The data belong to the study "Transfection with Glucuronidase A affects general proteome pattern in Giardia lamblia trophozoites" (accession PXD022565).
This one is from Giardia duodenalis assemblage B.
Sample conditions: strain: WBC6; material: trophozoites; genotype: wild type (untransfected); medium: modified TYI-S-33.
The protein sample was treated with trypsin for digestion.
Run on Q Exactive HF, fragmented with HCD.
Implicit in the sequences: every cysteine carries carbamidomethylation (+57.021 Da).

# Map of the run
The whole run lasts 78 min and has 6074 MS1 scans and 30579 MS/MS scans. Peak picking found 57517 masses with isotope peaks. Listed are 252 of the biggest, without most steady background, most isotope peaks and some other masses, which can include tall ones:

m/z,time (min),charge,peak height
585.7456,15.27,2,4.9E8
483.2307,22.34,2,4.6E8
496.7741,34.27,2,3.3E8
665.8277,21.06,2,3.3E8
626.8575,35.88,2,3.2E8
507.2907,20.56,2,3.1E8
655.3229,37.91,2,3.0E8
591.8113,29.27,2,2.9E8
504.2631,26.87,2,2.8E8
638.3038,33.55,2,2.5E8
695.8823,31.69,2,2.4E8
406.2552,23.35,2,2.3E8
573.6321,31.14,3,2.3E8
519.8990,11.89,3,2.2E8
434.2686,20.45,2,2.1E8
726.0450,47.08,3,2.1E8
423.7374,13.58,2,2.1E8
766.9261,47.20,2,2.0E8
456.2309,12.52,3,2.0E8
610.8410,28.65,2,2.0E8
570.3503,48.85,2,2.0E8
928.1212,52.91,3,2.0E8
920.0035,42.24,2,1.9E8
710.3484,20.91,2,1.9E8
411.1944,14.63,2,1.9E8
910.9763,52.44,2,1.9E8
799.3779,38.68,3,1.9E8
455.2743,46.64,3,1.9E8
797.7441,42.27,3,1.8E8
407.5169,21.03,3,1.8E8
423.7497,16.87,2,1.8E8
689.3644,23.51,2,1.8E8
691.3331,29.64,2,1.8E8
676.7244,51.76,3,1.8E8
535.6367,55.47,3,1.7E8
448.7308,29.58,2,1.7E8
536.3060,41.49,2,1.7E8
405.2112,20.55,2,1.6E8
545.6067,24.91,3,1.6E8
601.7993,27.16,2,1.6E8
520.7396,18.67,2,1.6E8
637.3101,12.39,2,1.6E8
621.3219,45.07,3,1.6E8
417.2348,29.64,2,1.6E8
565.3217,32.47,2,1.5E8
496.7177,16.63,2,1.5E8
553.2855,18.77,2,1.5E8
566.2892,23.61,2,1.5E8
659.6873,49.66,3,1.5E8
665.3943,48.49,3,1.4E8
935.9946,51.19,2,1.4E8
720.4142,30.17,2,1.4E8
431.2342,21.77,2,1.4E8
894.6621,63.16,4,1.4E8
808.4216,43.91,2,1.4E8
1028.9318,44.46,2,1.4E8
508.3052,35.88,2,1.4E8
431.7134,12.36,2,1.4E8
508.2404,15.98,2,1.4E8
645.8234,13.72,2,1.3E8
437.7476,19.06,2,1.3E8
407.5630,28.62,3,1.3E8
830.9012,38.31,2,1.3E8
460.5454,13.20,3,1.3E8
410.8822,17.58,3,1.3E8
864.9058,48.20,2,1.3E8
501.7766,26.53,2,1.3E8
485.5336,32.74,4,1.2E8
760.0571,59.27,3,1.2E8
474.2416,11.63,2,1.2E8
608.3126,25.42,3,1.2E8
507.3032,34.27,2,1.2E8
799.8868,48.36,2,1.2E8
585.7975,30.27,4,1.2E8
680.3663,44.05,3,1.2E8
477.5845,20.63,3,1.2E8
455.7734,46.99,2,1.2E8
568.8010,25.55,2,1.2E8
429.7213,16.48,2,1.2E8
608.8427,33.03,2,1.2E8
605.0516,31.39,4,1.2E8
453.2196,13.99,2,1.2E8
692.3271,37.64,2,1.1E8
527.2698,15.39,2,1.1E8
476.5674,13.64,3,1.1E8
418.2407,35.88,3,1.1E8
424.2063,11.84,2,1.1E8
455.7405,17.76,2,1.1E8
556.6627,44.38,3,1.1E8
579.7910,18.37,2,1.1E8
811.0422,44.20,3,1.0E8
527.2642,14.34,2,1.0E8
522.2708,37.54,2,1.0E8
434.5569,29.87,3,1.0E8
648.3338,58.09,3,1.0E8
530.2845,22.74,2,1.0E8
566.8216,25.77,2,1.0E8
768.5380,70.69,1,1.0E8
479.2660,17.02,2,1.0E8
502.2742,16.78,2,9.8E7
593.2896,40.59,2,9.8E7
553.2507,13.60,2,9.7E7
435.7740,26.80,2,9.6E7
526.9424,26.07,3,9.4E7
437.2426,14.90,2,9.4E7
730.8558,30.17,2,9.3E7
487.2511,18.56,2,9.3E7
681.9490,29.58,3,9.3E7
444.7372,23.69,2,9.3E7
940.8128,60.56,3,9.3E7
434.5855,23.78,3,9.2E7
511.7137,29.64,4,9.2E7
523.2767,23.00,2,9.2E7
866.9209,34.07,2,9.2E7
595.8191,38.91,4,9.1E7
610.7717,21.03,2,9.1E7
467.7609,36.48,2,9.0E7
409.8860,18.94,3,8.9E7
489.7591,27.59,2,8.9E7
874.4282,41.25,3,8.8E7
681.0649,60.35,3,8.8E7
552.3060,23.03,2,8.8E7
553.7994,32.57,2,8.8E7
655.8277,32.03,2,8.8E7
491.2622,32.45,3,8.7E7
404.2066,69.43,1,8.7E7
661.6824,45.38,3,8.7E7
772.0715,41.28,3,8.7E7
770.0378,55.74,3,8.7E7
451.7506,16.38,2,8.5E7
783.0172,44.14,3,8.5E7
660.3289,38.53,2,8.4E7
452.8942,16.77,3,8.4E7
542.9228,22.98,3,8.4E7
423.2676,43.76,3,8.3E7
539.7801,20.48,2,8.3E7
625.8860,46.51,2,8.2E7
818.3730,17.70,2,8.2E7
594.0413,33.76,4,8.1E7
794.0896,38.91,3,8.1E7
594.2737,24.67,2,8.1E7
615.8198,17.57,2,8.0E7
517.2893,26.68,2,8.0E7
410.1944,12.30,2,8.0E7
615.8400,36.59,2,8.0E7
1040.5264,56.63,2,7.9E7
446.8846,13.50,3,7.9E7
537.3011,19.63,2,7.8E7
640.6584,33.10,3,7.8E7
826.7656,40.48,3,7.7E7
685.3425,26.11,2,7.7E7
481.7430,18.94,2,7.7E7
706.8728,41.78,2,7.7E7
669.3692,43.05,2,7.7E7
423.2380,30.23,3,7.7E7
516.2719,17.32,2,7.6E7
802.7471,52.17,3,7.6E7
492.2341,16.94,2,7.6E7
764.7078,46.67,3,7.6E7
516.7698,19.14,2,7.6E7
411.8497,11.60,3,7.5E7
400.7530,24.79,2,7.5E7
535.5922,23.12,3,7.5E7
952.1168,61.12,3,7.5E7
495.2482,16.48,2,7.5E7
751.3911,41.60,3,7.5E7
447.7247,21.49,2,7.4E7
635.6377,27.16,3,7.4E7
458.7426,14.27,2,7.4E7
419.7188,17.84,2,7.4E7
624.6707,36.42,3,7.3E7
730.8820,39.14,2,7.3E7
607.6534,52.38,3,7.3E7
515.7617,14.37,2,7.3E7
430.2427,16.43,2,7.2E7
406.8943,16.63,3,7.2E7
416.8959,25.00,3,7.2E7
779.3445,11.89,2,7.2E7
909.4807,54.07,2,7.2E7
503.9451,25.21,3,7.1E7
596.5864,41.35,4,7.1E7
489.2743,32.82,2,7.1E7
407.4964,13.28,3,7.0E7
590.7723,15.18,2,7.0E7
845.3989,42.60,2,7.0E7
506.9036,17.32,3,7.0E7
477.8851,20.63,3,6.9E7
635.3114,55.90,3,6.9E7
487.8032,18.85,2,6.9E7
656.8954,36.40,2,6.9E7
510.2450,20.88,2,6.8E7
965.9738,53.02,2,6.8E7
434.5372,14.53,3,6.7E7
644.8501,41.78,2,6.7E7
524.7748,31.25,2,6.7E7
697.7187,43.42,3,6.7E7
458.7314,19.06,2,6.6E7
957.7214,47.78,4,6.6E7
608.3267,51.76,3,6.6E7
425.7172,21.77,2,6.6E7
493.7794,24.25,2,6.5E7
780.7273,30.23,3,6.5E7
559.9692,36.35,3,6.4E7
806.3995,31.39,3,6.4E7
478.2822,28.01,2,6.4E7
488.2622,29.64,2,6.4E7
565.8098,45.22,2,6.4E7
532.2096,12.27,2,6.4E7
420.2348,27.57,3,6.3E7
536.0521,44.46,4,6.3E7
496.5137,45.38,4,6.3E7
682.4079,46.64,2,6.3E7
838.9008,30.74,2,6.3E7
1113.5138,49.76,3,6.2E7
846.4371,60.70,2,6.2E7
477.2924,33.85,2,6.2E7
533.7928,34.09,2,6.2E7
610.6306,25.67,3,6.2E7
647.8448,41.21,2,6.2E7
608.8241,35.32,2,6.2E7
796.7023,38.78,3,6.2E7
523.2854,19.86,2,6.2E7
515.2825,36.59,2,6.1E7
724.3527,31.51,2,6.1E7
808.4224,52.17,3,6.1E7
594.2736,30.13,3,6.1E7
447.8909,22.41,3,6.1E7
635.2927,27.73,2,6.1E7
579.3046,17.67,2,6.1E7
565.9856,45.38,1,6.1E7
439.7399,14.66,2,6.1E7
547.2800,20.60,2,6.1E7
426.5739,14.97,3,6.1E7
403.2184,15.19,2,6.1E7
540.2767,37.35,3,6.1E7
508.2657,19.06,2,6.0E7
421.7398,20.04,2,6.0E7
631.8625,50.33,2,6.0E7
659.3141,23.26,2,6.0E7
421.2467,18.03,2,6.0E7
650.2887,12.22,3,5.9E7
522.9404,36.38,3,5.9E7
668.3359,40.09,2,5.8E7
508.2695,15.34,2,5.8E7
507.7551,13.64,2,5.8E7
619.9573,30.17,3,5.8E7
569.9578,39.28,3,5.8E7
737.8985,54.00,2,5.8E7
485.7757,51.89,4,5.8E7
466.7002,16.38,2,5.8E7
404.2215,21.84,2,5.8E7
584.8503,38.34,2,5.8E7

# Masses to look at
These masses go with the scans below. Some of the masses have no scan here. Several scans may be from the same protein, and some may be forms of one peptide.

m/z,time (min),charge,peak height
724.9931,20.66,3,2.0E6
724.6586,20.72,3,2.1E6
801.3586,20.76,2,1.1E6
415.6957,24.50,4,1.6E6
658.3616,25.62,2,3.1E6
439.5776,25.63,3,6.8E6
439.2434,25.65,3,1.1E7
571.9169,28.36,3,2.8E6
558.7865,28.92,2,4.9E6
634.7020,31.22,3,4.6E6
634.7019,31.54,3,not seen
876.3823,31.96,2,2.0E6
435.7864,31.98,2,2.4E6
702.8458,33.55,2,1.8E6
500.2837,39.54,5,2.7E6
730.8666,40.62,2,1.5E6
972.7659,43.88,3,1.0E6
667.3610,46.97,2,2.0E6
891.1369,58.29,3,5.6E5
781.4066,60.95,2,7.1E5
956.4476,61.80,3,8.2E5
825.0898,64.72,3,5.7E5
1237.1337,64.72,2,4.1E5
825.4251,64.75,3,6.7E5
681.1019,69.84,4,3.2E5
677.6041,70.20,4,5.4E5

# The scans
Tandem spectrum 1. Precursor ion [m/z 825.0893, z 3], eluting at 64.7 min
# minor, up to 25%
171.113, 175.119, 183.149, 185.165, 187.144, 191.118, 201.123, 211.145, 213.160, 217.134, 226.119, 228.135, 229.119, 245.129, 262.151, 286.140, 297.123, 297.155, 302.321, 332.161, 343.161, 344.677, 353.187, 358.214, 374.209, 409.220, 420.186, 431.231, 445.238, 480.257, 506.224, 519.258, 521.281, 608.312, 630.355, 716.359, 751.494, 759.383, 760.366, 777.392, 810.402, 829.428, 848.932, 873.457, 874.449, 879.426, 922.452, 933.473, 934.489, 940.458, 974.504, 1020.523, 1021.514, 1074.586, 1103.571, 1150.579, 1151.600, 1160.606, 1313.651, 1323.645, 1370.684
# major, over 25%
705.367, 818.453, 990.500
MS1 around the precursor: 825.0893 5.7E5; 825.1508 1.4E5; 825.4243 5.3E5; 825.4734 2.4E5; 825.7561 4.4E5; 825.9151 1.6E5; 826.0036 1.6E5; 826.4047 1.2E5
What each peak is:
m/z 171.113: internal-GL
m/z 175.119: y1
m/z 183.149: internal-PL-CO
m/z 201.123: internal-DL-CO
m/z 211.145: internal-PL
m/z 226.119: internal-PQ
m/z 228.135: internal-GLG
m/z 229.119: internal-DL
m/z 245.129: y2-NH3
m/z 262.151: y2
m/z 286.140: internal-LGD
m/z 297.155: internal-PQA
m/z 332.161: internal-SPF
m/z 343.161: internal-GLGD
m/z 344.677: y6-NH3^2
m/z 353.187: y6^2
m/z 358.214: internal-PFI
m/z 374.209: internal-IYP
m/z 409.220: y3
m/z 420.186: b4
m/z 431.231: internal-PLYG
m/z 480.257: y4
m/z 608.312: y5
m/z 705.367: y6
m/z 759.383: b7-H2O
m/z 760.366: b7-NH3
m/z 777.392: b7
m/z 818.453: y7
m/z 848.932: y15^2
m/z 922.452: b8-H2O
m/z 933.473: y8
m/z 940.458: b8
m/z 990.500: y9
m/z 1103.571: y10
m/z 1150.579: b10
m/z 1160.606: y11
m/z 1313.651: b11
m/z 1370.684: b12
Best hit: FGQSPFIYPLYGLGDLPQAFSR
Chance of being right: 99%
Other possibilities: -

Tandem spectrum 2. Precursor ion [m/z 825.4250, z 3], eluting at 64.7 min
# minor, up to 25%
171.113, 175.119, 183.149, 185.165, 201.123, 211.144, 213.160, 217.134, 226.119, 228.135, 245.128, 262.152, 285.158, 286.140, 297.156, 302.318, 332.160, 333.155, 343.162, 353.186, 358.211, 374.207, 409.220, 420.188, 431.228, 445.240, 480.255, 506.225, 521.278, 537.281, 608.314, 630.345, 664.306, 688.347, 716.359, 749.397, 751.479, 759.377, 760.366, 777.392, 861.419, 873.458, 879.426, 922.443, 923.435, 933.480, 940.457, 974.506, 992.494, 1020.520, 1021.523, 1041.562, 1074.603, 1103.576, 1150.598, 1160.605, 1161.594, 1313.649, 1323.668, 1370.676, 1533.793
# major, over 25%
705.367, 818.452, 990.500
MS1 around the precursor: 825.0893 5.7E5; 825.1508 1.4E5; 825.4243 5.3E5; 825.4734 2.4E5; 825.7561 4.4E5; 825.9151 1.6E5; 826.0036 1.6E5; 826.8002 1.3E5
What each peak is:
m/z 171.113: internal-GL
m/z 175.119: y1
m/z 183.149: internal-PL-CO
m/z 211.144: internal-PL
m/z 226.119: internal-PQ
m/z 228.135: internal-GLG
m/z 245.128: y2-NH3
m/z 262.152: y2
m/z 286.140: internal-LGD
m/z 297.156: internal-PQA
m/z 332.160: internal-SPF
m/z 333.155: b3
m/z 343.162: internal-GLGD
m/z 353.186: y6^2
m/z 358.211: internal-PFI
m/z 374.207: internal-IYP
m/z 409.220: y3
m/z 420.188: b4
m/z 431.228: internal-PLYG
m/z 480.255: y4
m/z 521.278: internal-PFIY
m/z 608.314: y5
m/z 664.306: b6
m/z 688.347: y6-NH3
m/z 705.367: y6
m/z 749.397: a7
m/z 759.377: b7-H2O
m/z 760.366: b7-NH3
m/z 777.392: b7
m/z 818.452: y7
m/z 922.443: b8-H2O
m/z 923.435: b8-NH3
m/z 933.480: y8
m/z 940.457: b8
m/z 990.500: y9
m/z 1103.576: y10
m/z 1150.598: b10
m/z 1160.605: y11
m/z 1313.649: b11
m/z 1323.668: y12
m/z 1370.676: b12
m/z 1533.793: y14
Best hit: FGQSPFIYPLYGLGDLPQAFSR with an M+1 precursor
Chance of being right: 99%
Other possibilities: -

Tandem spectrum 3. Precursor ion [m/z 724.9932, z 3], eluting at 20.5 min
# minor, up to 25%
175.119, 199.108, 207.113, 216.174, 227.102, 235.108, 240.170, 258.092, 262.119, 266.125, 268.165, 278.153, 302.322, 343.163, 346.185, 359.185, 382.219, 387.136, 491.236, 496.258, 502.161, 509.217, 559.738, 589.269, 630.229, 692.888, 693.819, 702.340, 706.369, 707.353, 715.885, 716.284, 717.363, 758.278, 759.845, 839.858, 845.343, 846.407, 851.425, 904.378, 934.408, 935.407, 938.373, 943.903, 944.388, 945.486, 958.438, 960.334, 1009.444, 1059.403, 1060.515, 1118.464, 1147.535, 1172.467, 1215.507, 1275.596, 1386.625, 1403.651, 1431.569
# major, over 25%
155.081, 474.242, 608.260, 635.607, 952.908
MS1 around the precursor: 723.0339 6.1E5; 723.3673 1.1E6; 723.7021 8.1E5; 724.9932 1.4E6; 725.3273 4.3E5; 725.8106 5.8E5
What each peak is:
m/z 155.081: b2
m/z 175.119: y1
m/z 199.108: internal-PE-CO
m/z 227.102: internal-PE
m/z 240.170: a3
m/z 268.165: b3
m/z 346.185: y3
m/z 359.185: y7^2
m/z 387.136: internal-PEC
m/z 474.242: y5
m/z 502.161: internal-PECD
m/z 589.269: y6
m/z 635.607: y17^3
m/z 693.819: y13-NH3^2
m/z 717.363: y7
m/z 758.278: internal-PECDQQ
m/z 759.845: y14^2
m/z 839.858: y15^2
m/z 846.407: y8
m/z 904.378: y16^2
m/z 943.903: y17-H2O^2
m/z 944.388: y17-NH3^2
m/z 945.486: y9
m/z 952.908: y17^2
m/z 1009.444: y18^2
m/z 1060.515: y10
m/z 1147.535: y11
m/z 1275.596: y12
m/z 1386.625: y13-NH3
m/z 1403.651: y13
Best hit: GPIPECDQQSDVEKDGAGNR with an M+1 precursor
Chance of being right: 99%
Other possibilities: -

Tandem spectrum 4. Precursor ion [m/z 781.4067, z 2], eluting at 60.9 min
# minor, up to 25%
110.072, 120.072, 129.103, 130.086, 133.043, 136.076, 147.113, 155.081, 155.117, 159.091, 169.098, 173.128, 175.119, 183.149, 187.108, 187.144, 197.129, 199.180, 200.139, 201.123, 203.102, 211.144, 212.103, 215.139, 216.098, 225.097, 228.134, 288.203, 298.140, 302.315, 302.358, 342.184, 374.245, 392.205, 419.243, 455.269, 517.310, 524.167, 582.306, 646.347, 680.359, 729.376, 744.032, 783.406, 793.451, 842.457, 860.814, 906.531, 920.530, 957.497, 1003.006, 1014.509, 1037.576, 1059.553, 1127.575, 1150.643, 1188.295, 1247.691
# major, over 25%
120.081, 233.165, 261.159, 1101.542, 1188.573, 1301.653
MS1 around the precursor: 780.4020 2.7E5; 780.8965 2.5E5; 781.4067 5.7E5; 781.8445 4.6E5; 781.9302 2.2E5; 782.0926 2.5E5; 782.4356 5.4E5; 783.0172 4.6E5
What each peak is:
m/z 120.081: immonium F
m/z 136.076: immonium Y
m/z 173.128: internal-LS-CO
m/z 175.119: y1
m/z 201.123: internal-LS
m/z 233.165: a2
m/z 261.159: b2
m/z 288.203: y2
m/z 374.245: b3
m/z 419.243: y3
m/z 582.306: y4
m/z 729.376: y5
m/z 842.457: y6
m/z 1014.509: y8
m/z 1101.542: y9
m/z 1188.573: y10
m/z 1301.653: y11
Best hit: FILSSGDLFYMLR
Chance of being right: 99%
Other possibilities: -

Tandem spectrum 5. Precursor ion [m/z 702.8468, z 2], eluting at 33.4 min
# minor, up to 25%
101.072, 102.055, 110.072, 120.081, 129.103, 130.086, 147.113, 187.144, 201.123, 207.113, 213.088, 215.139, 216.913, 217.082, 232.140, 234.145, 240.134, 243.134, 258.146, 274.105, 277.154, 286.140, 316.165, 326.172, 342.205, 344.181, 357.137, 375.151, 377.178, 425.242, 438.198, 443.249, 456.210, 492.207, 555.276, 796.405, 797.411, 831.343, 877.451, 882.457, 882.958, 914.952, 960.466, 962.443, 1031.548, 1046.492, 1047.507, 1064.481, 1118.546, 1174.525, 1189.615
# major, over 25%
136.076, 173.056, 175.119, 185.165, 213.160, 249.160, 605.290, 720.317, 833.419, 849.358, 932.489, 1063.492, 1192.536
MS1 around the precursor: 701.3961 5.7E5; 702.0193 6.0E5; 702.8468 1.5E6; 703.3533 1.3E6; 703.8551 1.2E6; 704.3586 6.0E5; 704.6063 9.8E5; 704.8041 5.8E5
What each peak is:
m/z 102.055: immonium E
m/z 175.119: y1
m/z 185.165: a2
m/z 187.144: internal-TI-CO
m/z 213.160: b2
m/z 215.139: internal-TI
m/z 243.134: internal-LE
m/z 326.172: internal-LET-H2O
m/z 342.205: b3
m/z 344.181: internal-LET
m/z 377.178: y3
m/z 425.242: b4-H2O
m/z 443.249: b4
m/z 492.207: y4
m/z 605.290: y5
m/z 720.317: y6
m/z 831.343: y7-H2O
m/z 849.358: y7
m/z 962.443: y8
m/z 1063.492: y9
m/z 1174.525: y10-H2O
m/z 1192.536: y10
Best hit: VLETIEDIDSDR
Chance of being right: 99%
Other possibilities: -

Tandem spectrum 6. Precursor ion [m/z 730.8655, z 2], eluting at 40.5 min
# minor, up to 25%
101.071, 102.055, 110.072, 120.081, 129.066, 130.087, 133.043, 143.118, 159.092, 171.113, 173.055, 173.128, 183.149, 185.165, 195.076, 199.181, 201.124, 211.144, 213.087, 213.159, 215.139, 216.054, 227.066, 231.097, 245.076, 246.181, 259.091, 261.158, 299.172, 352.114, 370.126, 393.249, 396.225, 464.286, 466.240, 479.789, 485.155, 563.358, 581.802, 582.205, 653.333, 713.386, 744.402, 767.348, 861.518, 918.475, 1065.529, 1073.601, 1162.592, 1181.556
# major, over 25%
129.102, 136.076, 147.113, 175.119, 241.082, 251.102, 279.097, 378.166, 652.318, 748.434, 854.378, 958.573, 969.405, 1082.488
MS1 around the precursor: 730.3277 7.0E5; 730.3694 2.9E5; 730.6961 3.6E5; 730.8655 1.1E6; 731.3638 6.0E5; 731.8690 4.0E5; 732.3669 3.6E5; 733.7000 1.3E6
What each peak is:
m/z 101.071: immonium Q
m/z 102.055: a1
m/z 120.081: immonium F
m/z 129.102: y1-H2O
m/z 130.087: y1-NH3
m/z 147.113: y1
m/z 231.097: a2
m/z 241.082: b2-H2O
m/z 246.181: y2
m/z 259.091: b2
m/z 299.172: internal-LGQ
m/z 370.126: b3-H2O
m/z 393.249: y3
m/z 396.225: internal-PLGQ
m/z 464.286: y4
m/z 479.789: y9^2
m/z 485.155: b4-H2O
m/z 563.358: y5
m/z 582.205: b5-H2O
m/z 748.434: y7
m/z 861.518: y8
m/z 958.573: y9
m/z 1073.601: y10
Best hit: EEEDPLGQVAFVK
Chance of being right: 99%
Other possibilities: -
Probably co-isolated: DYVLDSDWYQR (2+, m/z 730.33): y1 175.119, b2 279.097, b3 378.166, y3 466.240, y4 652.318, y5 767.348, y6 854.378, y7 969.405, y8 1082.488, y9 1181.556

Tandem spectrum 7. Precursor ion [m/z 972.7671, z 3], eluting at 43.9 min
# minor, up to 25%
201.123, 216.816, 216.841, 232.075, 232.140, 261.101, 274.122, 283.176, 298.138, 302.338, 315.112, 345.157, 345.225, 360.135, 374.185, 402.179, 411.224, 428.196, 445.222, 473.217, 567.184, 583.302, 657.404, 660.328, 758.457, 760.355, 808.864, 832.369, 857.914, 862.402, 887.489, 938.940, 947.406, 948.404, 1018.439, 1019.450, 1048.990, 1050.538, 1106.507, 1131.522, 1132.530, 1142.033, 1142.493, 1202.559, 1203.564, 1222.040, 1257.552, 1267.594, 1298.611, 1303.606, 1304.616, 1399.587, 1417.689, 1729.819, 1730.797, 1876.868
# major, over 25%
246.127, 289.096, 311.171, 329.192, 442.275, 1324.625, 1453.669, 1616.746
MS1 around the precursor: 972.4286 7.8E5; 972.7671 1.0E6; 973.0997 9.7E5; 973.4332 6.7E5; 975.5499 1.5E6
What each peak is:
m/z 232.075: internal-AC
m/z 232.140: y2
m/z 246.127: internal-CL-CO
m/z 261.101: a3
m/z 274.122: internal-CL
m/z 289.096: b3
m/z 329.192: y3
m/z 345.157: internal-ACL
m/z 374.185: a4
m/z 402.179: b4
m/z 442.275: y4
m/z 445.222: a5
m/z 473.217: b5
m/z 657.404: y6
m/z 758.457: y7
m/z 808.864: y14^2
m/z 887.489: y8
m/z 938.940: y16^2
m/z 1048.990: y18^2
m/z 1050.538: y9
m/z 1106.507: y19^2
m/z 1142.033: y20^2
m/z 1222.040: y21^2
m/z 1257.552: y22^2
m/z 1267.594: y11
m/z 1324.625: y12
m/z 1453.669: y13
m/z 1616.746: y14
m/z 1729.819: y15
m/z 1876.868: y16
Best hit: GACLACADGYFLYEGGCYETSKLPGR with an M+1 precursor
Chance of being right: 99%
Other possibilities: -

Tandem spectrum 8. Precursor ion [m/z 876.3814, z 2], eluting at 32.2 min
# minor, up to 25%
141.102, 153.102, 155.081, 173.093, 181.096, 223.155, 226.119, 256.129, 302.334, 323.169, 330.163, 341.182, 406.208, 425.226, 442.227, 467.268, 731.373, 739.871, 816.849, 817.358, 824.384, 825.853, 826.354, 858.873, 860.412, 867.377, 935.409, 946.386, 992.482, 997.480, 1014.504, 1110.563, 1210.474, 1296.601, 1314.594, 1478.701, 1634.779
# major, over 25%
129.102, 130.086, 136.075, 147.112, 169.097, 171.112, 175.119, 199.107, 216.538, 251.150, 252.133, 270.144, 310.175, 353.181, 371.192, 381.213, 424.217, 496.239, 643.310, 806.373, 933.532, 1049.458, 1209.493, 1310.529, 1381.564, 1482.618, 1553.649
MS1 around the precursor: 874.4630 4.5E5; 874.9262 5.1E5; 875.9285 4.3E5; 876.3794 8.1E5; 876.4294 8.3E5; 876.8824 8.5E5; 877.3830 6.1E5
What each peak is:
m/z 129.102: y1-H2O
m/z 130.086: y1-NH3
m/z 136.075: immonium Y
m/z 141.102: internal-PA-CO
m/z 147.112: y1
m/z 155.081: internal-AT-H2O
m/z 169.097: internal-PA
m/z 171.112: a2
m/z 173.093: internal-AT
m/z 181.096: b2-H2O
m/z 199.107: b2
m/z 252.133: b3-H2O
m/z 270.144: b3
m/z 310.175: y2
m/z 341.182: internal-PATA
m/z 353.181: b4-H2O
m/z 371.192: b4
m/z 381.213: y3
m/z 424.217: b5-H2O
m/z 442.227: b5
m/z 496.239: y4
m/z 643.310: y5
m/z 806.373: y6
m/z 816.849: y14-H2O^2
m/z 817.358: b8
m/z 825.853: y14^2
m/z 826.354: y14^2 iso1
m/z 867.377: prec-H2O^2
m/z 935.409: y7
m/z 946.386: b9
m/z 1049.458: y8
m/z 1209.493: y9
m/z 1310.529: y10
m/z 1381.564: y11
m/z 1482.618: y12
m/z 1553.649: y13
Best hit: TPATATCNEYFDAYK
Chance of being right: 99%
Other possibilities: -

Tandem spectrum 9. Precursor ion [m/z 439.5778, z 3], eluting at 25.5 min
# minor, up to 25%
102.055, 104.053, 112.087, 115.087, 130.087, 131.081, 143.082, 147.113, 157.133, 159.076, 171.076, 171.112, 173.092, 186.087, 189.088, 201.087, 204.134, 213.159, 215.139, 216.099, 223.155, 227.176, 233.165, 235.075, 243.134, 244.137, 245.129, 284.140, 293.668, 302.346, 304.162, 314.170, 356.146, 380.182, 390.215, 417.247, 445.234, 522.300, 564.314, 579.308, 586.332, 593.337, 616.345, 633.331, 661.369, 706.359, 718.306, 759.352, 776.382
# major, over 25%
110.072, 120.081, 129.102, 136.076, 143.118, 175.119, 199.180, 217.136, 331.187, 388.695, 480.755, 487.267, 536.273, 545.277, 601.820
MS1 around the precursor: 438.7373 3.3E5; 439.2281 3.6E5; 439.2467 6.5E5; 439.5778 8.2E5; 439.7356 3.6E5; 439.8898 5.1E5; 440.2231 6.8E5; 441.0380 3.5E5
What each peak is:
m/z 102.055: immonium E
m/z 112.087: immonium R-NH3
m/z 175.119: y1
m/z 199.180: a2
m/z 227.176: b2
m/z 314.170: internal-LEA
m/z 380.182: y6-NH3^2
m/z 388.695: y6^2
m/z 445.234: y7^2
m/z 480.755: y8^2
m/z 536.273: y9-H2O^2
m/z 545.277: y9^2
m/z 601.820: y10^2
m/z 759.352: y6-NH3
m/z 776.382: y6
Best hit: LLEAIPTSCRR with an M+1 precursor
Chance of being right: 99%
Other possibilities: -

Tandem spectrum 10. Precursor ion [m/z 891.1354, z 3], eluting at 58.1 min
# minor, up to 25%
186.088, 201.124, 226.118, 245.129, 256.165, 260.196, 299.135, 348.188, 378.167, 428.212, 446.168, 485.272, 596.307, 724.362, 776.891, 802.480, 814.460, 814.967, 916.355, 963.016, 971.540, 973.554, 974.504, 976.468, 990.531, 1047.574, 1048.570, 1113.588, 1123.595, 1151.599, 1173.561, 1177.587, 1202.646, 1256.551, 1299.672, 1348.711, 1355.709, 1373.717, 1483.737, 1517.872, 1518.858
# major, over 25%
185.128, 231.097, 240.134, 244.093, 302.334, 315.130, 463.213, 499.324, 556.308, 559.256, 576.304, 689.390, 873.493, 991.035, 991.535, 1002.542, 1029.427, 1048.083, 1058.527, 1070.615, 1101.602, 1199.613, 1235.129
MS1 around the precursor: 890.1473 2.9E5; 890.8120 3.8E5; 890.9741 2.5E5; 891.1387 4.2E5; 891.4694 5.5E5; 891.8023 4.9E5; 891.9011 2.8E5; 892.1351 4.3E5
What each peak is:
m/z 226.118: internal-GAP
m/z 244.093: internal-DGA
m/z 315.130: internal-EAN
m/z 348.188: y3
m/z 428.212: internal-LEAN
m/z 463.213: y4
m/z 485.272: b5
m/z 556.308: b6
m/z 576.304: y5
m/z 596.307: internal-PLEANA
m/z 689.390: y6
m/z 776.891: b16-H2O^2
m/z 802.480: y7
m/z 873.493: y8
m/z 1002.542: y9
m/z 1048.570: b21^2
m/z 1101.602: y10
m/z 1113.588: y22-H2O^2
m/z 1151.599: b12
m/z 1202.646: y11
m/z 1299.672: y12-NH3
m/z 1355.709: b14
m/z 1373.717: y13
Best hit: AKLDGAPLEANAFGNTVEALLIDSNK
Chance of being right: 99%
Other possibilities: -

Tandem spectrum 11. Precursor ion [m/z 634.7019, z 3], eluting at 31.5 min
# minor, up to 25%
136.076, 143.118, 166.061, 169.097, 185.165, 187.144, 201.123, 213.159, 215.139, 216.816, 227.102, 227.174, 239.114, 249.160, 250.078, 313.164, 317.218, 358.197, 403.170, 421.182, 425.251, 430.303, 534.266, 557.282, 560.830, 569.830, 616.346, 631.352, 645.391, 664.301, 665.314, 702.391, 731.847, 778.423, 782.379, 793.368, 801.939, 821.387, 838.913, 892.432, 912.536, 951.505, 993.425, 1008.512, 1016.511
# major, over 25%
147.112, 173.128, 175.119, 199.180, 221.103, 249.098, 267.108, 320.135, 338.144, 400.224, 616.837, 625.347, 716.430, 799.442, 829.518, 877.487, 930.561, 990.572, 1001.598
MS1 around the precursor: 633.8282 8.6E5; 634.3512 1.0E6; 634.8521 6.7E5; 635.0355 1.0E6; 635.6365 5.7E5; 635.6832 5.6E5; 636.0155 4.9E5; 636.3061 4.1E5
What each peak is:
m/z 175.119: y1
m/z 185.165: a2
m/z 213.159: b2
m/z 400.224: y7^2
m/z 631.352: y5
m/z 702.391: y6
m/z 778.423: b7
m/z 799.442: y7
m/z 877.487: b8
m/z 990.572: b9
Best hit: IVQTAHQVILPASQIQR
Chance of being right: 99%
Other possibilities: -
Probably co-isolated: EHATLANTLGIK (2+, m/z 634.35): y1 147.112, b2 267.108, y3 317.218, b3 338.144, y4 430.303, y6 645.391, y7 716.430, y8 829.518, y9 930.561, y10 1001.598, b10 1008.512

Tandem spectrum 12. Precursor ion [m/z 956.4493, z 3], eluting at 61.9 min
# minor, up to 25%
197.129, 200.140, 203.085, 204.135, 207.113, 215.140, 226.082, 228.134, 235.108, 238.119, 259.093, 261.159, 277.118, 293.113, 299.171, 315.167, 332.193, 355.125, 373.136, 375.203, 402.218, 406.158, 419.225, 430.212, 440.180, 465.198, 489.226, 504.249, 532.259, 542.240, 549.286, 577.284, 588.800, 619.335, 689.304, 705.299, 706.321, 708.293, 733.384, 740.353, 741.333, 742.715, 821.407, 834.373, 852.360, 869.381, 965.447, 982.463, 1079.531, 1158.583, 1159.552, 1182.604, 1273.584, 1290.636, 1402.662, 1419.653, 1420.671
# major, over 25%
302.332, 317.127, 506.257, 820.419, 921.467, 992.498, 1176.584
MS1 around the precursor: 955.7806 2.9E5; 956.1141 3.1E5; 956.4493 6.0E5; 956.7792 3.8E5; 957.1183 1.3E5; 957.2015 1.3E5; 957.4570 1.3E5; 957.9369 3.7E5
What each peak is:
m/z 200.140: internal-NL-CO
m/z 203.085: b2
m/z 204.135: y2
m/z 207.113: internal-SF-CO
m/z 228.134: internal-NL
m/z 235.108: internal-SF
m/z 259.093: internal-EE
m/z 261.159: internal-LF
m/z 277.118: internal-FE
m/z 293.113: internal-EY
m/z 299.171: internal-ANL
m/z 315.167: y3-NH3
m/z 317.127: b3
m/z 332.193: y3
m/z 355.125: internal-EEN-H2O
m/z 373.136: internal-EEN
m/z 375.203: internal-NLF
m/z 402.218: a4
m/z 406.158: internal-FEE
m/z 419.225: y4
m/z 430.212: b4
m/z 440.180: internal-FEY
m/z 465.198: internal-TSFE
m/z 489.226: y5-NH3
m/z 504.249: internal-NLFE
m/z 506.257: y5
m/z 549.286: a5
m/z 577.284: b5
m/z 619.335: y6
m/z 689.304: b6-NH3
m/z 706.321: b6
m/z 733.384: y7
m/z 820.419: y8
m/z 852.360: b7-NH3
m/z 869.381: b7
m/z 921.467: y9
m/z 992.498: y10
m/z 1079.531: y11
Best hit: MANLFEYVTSFEENP[Oxidation]SATSNLSSQGK
Chance of being right: 60%
Other possibilities: M[Oxidation]ANLFEYVTSFEENPSATSNLSSQGK - 30%
Same sequence; the site is what is uncertain.

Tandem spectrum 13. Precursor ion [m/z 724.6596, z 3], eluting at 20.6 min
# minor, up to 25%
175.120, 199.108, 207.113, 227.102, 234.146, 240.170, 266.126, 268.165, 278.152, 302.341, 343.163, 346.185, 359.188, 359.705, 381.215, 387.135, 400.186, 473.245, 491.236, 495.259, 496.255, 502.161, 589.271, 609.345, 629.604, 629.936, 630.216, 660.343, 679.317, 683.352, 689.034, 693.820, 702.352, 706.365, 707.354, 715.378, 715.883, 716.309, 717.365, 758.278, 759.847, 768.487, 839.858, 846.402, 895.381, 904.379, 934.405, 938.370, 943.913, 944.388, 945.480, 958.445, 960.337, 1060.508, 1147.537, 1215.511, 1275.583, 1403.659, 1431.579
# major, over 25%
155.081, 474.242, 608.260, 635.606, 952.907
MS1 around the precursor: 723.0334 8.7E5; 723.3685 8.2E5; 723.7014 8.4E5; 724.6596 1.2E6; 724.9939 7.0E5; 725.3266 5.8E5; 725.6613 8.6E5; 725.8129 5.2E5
What each peak is:
m/z 155.081: b2
m/z 175.120: y1
m/z 199.108: internal-PE-CO
m/z 227.102: internal-PE
m/z 240.170: a3
m/z 268.165: b3
m/z 346.185: y3
m/z 359.188: y7^2
m/z 387.135: internal-PEC
m/z 473.245: y9^2
m/z 474.242: y5
m/z 502.161: internal-PECD
m/z 589.271: y6
m/z 630.216: internal-PECDQ
m/z 635.606: y17^3
m/z 693.820: y13-NH3^2
m/z 717.365: y7
m/z 758.278: internal-PECDQQ
m/z 759.847: y14^2
m/z 839.858: y15^2
m/z 846.402: y8
m/z 895.381: y16-H2O^2
m/z 904.379: y16^2
m/z 943.913: y17-H2O^2
m/z 944.388: y17-NH3^2
m/z 945.480: y9
m/z 952.907: y17^2
m/z 1060.508: y10
m/z 1147.537: y11
m/z 1275.583: y12
m/z 1403.659: y13
Best hit: GPIPECDQQSDVEKDGAGNR
Chance of being right: 99%
Other possibilities: -

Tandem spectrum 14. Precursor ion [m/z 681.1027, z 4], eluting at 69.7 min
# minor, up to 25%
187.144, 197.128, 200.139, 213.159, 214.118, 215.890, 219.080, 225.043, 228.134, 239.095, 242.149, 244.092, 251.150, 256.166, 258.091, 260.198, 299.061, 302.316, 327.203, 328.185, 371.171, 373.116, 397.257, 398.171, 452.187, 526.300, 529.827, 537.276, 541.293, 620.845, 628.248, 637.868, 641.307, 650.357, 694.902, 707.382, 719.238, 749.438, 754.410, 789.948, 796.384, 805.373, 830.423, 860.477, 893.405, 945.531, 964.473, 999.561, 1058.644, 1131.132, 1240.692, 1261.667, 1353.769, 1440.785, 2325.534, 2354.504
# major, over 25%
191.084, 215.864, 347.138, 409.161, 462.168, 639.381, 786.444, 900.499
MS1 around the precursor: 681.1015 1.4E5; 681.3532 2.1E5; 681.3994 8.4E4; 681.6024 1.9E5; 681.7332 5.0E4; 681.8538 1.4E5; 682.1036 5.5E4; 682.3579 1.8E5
What each peak is:
m/z 191.084: a2
m/z 213.159: internal-LV
m/z 214.118: internal-VN
m/z 219.080: b2
m/z 242.149: internal-AVA
m/z 244.092: internal-QD
m/z 251.150: internal-HL
m/z 258.091: internal-PC
m/z 260.198: y2
m/z 327.203: internal-LVN
m/z 347.138: b3
m/z 371.171: internal-PCI
m/z 373.116: internal-DPC
m/z 397.257: y3
m/z 462.168: b4
m/z 526.300: y4
m/z 620.845: y11^2
m/z 639.381: y5
m/z 719.238: b6
m/z 786.444: y6
m/z 796.384: b16-H2O^2
m/z 805.373: b16^2
m/z 860.477: y16^2
m/z 900.499: y7
m/z 945.531: y18^2
m/z 999.561: y8
m/z 1240.692: y11
m/z 1353.769: y12
Best hit: M[Oxidation]AQDPCIAVAAHSLGALVNFLEHLK
Chance of being right: 99%
Other possibilities: -

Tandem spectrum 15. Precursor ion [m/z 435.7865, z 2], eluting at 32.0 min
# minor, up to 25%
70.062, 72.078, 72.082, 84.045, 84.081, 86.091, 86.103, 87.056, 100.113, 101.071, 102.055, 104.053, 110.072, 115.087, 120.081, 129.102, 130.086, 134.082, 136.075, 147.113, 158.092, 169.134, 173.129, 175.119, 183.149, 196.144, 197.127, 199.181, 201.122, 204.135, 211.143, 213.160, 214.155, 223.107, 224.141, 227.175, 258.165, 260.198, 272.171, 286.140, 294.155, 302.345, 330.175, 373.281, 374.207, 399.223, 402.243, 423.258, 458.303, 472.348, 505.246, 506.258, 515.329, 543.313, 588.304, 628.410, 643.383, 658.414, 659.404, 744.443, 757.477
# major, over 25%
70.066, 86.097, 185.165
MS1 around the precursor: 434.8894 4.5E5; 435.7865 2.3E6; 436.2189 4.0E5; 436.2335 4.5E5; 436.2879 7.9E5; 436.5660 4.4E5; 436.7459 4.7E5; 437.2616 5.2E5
What each peak is:
m/z 72.082: immonium V
m/z 84.045: immonium E-H2O
m/z 84.081: immonium K-NH3
m/z 86.097: immonium L/I
m/z 102.055: immonium E
m/z 129.102: y1-H2O
m/z 130.086: y1-NH3
m/z 147.113: y1
m/z 185.165: a2
m/z 199.181: internal-LI-CO
m/z 213.160: b2
m/z 227.175: internal-LI
m/z 260.198: y2
m/z 286.140: internal-VGE
m/z 373.281: y3
m/z 399.223: b4
m/z 472.348: y4
m/z 658.414: y6
m/z 757.477: y7
Best hit: LVGEVLIK
Chance of being right: 99%
Other possibilities: -

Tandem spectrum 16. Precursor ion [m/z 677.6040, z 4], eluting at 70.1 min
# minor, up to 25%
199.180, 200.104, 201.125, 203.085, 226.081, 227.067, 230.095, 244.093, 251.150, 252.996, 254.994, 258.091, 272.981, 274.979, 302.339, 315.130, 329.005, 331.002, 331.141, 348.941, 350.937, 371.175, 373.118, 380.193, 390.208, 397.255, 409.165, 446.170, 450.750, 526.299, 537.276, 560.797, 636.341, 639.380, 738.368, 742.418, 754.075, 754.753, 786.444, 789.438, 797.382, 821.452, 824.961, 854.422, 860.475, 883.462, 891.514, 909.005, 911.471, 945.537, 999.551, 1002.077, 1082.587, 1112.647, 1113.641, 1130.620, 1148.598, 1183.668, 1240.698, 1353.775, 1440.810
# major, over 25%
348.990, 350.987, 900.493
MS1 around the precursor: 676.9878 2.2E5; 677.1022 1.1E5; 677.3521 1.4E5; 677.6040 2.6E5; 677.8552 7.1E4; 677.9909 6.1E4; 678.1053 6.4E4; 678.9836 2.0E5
What each peak is:
m/z 203.085: b2
m/z 315.130: internal-AQD
m/z 331.141: b3
m/z 371.175: internal-PCI
m/z 373.118: internal-DPC
m/z 380.193: internal-LEH
m/z 397.255: y3
m/z 446.170: b4
m/z 450.750: y7^2
m/z 526.299: y4
m/z 639.380: y5
m/z 754.075: y21^3
m/z 786.444: y6
m/z 789.438: y14^2
m/z 797.382: b16^2
m/z 824.961: y15^2
m/z 860.475: y16^2
m/z 883.462: y7-NH3
m/z 900.493: y7
m/z 945.537: y18^2
m/z 999.551: y8
m/z 1002.077: y19^2
m/z 1112.647: y9
m/z 1113.641: y9 iso1
m/z 1130.620: y21^2
m/z 1183.668: y10
m/z 1240.698: y11
m/z 1353.775: y12
m/z 1440.810: y13
Best hit: MAQDPCIAVAAHSLGALVNFLEHLK with an M+2 precursor
Chance of being right: 99%
Other possibilities: -

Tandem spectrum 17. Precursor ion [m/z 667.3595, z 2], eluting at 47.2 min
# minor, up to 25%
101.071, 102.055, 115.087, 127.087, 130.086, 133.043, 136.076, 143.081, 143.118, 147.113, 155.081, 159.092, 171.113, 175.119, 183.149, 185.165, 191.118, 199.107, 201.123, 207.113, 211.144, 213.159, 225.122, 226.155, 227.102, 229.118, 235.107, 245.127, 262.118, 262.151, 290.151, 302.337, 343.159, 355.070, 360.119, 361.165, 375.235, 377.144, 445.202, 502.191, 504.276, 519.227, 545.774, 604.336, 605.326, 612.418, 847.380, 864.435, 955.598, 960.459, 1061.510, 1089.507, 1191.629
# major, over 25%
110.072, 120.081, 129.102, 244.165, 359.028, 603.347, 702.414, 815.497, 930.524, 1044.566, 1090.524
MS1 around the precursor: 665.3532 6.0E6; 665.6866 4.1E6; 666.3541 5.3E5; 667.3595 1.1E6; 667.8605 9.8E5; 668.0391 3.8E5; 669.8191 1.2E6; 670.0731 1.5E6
What each peak is:
m/z 102.055: immonium E
m/z 115.087: a2
m/z 120.081: immonium F
m/z 143.081: b2
m/z 175.119: y1
m/z 185.165: internal-IV-CO
m/z 201.123: internal-LS
m/z 213.159: internal-IV
m/z 229.118: internal-DI
m/z 245.127: y2-NH3
m/z 262.118: internal-FN
m/z 262.151: y2
m/z 290.151: b3
m/z 343.159: internal-NDI
m/z 375.235: y3
m/z 377.144: internal-FND
m/z 502.191: b5-NH3
m/z 504.276: y4
m/z 603.347: y5
m/z 702.414: y6
m/z 815.497: y7
m/z 930.524: y8
m/z 1044.566: y9
m/z 1191.629: y10
Best hit: AAFNDIVVELSR
Chance of being right: 99%
Other possibilities: -

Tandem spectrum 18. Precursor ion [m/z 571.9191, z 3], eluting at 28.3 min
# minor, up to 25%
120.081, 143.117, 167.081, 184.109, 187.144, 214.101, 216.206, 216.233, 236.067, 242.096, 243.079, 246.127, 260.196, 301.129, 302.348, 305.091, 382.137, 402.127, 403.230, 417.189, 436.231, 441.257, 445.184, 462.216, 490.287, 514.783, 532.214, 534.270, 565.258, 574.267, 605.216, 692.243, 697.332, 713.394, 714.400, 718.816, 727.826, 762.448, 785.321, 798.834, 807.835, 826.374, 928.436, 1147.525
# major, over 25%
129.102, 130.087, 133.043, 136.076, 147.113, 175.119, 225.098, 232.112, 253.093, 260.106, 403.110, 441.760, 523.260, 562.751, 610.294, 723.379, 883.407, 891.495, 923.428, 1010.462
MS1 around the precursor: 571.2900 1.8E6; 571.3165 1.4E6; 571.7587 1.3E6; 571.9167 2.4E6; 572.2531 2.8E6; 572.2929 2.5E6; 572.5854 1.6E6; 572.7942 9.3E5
What each peak is:
m/z 133.043: immonium C(cam)
m/z 136.076: immonium Y
m/z 175.119: y1
m/z 232.112: a2
m/z 242.096: b2-H2O
m/z 260.106: b2
m/z 305.091: internal-CGS
m/z 403.230: y3
m/z 445.184: internal-GSYH
m/z 462.216: y7^2
m/z 534.270: y4
m/z 565.258: y9-H2O^2
m/z 574.267: y9^2
m/z 697.332: y5
m/z 718.816: y12-H2O^2
m/z 727.826: y12^2
m/z 798.834: y13-H2O^2
m/z 807.835: y13^2
m/z 826.374: y6
m/z 923.428: y7
m/z 1010.462: y8
m/z 1147.525: y9
Best hit: VCGSYHSPEYMLDR
Chance of being right: 99%
Other possibilities: -

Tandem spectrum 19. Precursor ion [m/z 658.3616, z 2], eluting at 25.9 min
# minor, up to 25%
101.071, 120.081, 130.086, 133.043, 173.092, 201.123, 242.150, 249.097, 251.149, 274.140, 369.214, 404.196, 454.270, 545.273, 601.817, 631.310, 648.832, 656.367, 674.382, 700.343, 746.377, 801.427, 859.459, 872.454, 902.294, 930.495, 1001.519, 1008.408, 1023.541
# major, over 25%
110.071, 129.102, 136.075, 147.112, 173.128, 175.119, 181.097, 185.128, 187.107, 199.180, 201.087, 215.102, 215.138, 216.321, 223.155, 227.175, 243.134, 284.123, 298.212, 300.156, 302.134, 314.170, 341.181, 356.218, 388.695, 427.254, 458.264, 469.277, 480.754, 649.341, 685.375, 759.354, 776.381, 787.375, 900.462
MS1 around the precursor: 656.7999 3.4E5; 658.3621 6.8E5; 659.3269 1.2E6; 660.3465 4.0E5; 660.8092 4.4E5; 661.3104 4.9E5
What each peak is:
m/z 133.043: immonium C(cam)
m/z 175.119: y1
m/z 199.180: a2
m/z 227.175: b2
m/z 314.170: internal-LEA
m/z 356.218: b3
m/z 388.695: y6^2
m/z 427.254: b4
m/z 480.754: y8^2
m/z 545.273: y9^2
m/z 601.817: y10^2
m/z 759.354: y6-NH3
m/z 776.381: y6
Best hit: LLEAIPTSCRR
Chance of being right: 95%
Other possibilities: -

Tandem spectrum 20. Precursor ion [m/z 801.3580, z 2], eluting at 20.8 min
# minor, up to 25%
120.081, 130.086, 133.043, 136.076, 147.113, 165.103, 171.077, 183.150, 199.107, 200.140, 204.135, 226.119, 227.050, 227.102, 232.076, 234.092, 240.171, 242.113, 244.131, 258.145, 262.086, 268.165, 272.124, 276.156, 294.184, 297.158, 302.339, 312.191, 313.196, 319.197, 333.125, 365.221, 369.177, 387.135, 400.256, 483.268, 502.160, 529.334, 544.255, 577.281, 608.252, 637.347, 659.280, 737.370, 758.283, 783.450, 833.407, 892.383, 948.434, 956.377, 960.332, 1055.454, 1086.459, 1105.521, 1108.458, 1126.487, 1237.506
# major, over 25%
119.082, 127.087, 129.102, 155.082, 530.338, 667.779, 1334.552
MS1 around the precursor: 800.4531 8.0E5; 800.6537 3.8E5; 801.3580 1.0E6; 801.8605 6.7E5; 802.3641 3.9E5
Against scan 13, the neutral mass is about 570.26 Da lighter. Recurring here: that scan's b2 and b3. Moved by the same mass, divided by the ion's charge: that scan's y7 to 147.113 (y1 here), y11 to 577.281 (y5 here), y13 to 833.407 (y7 here), y17^2 to 667.779 (y11^2 here).
What each peak is:
m/z 127.087: a2
m/z 129.102: y1-H2O
m/z 130.086: y1-NH3
m/z 133.043: immonium C(cam)
m/z 147.113: y1
m/z 155.082: b2
m/z 199.107: internal-PE-CO
m/z 227.102: internal-PE
m/z 240.171: a3
m/z 258.145: y2-H2O
m/z 268.165: b3
m/z 276.156: y2
m/z 365.221: b4
m/z 387.135: internal-PEC
m/z 502.160: internal-PECD
m/z 577.281: y5
m/z 667.779: y11^2
m/z 758.283: internal-PECDQQ
m/z 833.407: y7
m/z 948.434: y8
m/z 1108.458: y9
m/z 1237.506: y10
m/z 1334.552: y11
Best hit: GPIPECDQQSDVEK
Chance of being right: 99%
Other possibilities: -

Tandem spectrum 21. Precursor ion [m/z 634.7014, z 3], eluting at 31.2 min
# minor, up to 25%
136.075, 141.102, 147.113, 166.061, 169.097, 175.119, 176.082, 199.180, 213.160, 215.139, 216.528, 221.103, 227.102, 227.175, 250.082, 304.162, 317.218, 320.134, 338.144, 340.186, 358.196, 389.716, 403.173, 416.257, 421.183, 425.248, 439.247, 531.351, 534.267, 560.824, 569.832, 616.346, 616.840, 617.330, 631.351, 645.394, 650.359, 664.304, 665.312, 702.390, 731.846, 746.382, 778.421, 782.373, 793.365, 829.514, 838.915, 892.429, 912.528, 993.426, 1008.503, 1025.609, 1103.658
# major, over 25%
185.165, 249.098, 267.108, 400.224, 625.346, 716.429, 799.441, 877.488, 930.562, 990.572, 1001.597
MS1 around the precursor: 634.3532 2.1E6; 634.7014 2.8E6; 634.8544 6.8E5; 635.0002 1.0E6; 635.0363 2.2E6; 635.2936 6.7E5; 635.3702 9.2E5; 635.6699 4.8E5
The same precursor as scan 11 and at about the same time. Recurring here: scan 11's b7, b8, b9, y1, y5, y6, y7 and y7^2.
What each peak is:
m/z 175.119: y1
m/z 185.165: a2
m/z 213.160: b2
m/z 389.716: b7^2
m/z 400.224: y7^2
m/z 416.257: y3
m/z 439.247: b8^2
m/z 631.351: y5
m/z 650.359: b6
m/z 702.390: y6
m/z 778.421: b7
m/z 799.441: y7
m/z 877.488: b8
m/z 912.528: y8
m/z 990.572: b9
m/z 1025.609: y9
m/z 1103.658: b10
Best hit: IVQTAHQVILPASQIQR
Chance of being right: 99%
Other possibilities: -
Probably co-isolated: EHATLANTLGIK (2+, m/z 634.35): y1 147.113, b2 267.108, y3 317.218, b3 338.144, y5 531.351, y6 645.394, y7 716.429, y8 829.514, y9 930.562, y10 1001.597

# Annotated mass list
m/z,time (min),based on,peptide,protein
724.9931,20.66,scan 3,GPIPECDQQSDVEKDGAGNR with an M+1 precursor,Rab GDP dissociation inhibitor (A0A132NYQ0)
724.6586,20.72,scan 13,GPIPECDQQSDVEKDGAGNR,Rab GDP dissociation inhibitor (A0A132NYQ0)
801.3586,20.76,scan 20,GPIPECDQQSDVEK,Rab GDP dissociation inhibitor (A0A132NYQ0)
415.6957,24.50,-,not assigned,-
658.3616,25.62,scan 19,LLEAIPTSCRR,-
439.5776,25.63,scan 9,LLEAIPTSCRR with an M+1 precursor,-
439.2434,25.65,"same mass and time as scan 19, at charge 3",LLEAIPTSCRR,-
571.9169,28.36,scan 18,VCGSYHSPEYMLDR,-
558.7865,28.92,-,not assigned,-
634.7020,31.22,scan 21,IVQTAHQVILPASQIQR,Rab GDP dissociation inhibitor (A0A132NYQ0)
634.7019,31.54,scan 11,IVQTAHQVILPASQIQR,Rab GDP dissociation inhibitor (A0A132NYQ0)
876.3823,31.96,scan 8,TPATATCNEYFDAYK,Rab GDP dissociation inhibitor (A0A132NYQ0)
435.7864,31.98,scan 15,LVGEVLIK,Prefoldin beta subunit2 (A0A132NSM2)
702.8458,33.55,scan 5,VLETIEDIDSDR,Prefoldin beta subunit2 (A0A132NSM2)
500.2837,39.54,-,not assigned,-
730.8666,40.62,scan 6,EEEDPLGQVAFVK,-
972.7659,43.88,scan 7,GACLACADGYFLYEGGCYETSKLPGR with an M+1 precursor,-
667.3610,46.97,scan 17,AAFNDIVVELSR,-
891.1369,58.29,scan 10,AKLDGAPLEANAFGNTVEALLIDSNK,-
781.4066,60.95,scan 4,FILSSGDLFYMLR,Rab GDP dissociation inhibitor (A0A132NYQ0)
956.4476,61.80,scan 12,MANLFEYVTSFEENP[Oxidation]SATSNLSSQGK (site uncertain),Rab GDP dissociation inhibitor (A0A132NYQ0)
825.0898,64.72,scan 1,FGQSPFIYPLYGLGDLPQAFSR,Rab GDP dissociation inhibitor (A0A132NYQ0)
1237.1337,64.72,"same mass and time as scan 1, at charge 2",FGQSPFIYPLYGLGDLPQAFSR,Rab GDP dissociation inhibitor (A0A132NYQ0)
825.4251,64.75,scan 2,FGQSPFIYPLYGLGDLPQAFSR with an M+1 precursor,Rab GDP dissociation inhibitor (A0A132NYQ0)
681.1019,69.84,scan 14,M[Oxidation]AQDPCIAVAAHSLGALVNFLEHLK,-
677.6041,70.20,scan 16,MAQDPCIAVAAHSLGALVNFLEHLK with an M+2 precursor,-

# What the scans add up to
- Scans 1, 2, 3, 4, 8, 11, 12, 13, 20 and 21: 7 peptides of Rab GDP dissociation inhibitor (QR46_0740, A0A132NYQ0). These scans cover residues 83-95, 143-183, 226-247 and 314-350 of its 471 residues.
- Scans 5 and 15: 2 peptides of Prefoldin beta subunit2 (QR46_2994, A0A132NSM2). These scans cover residues 40-51 and 56-63 of its 108 residues.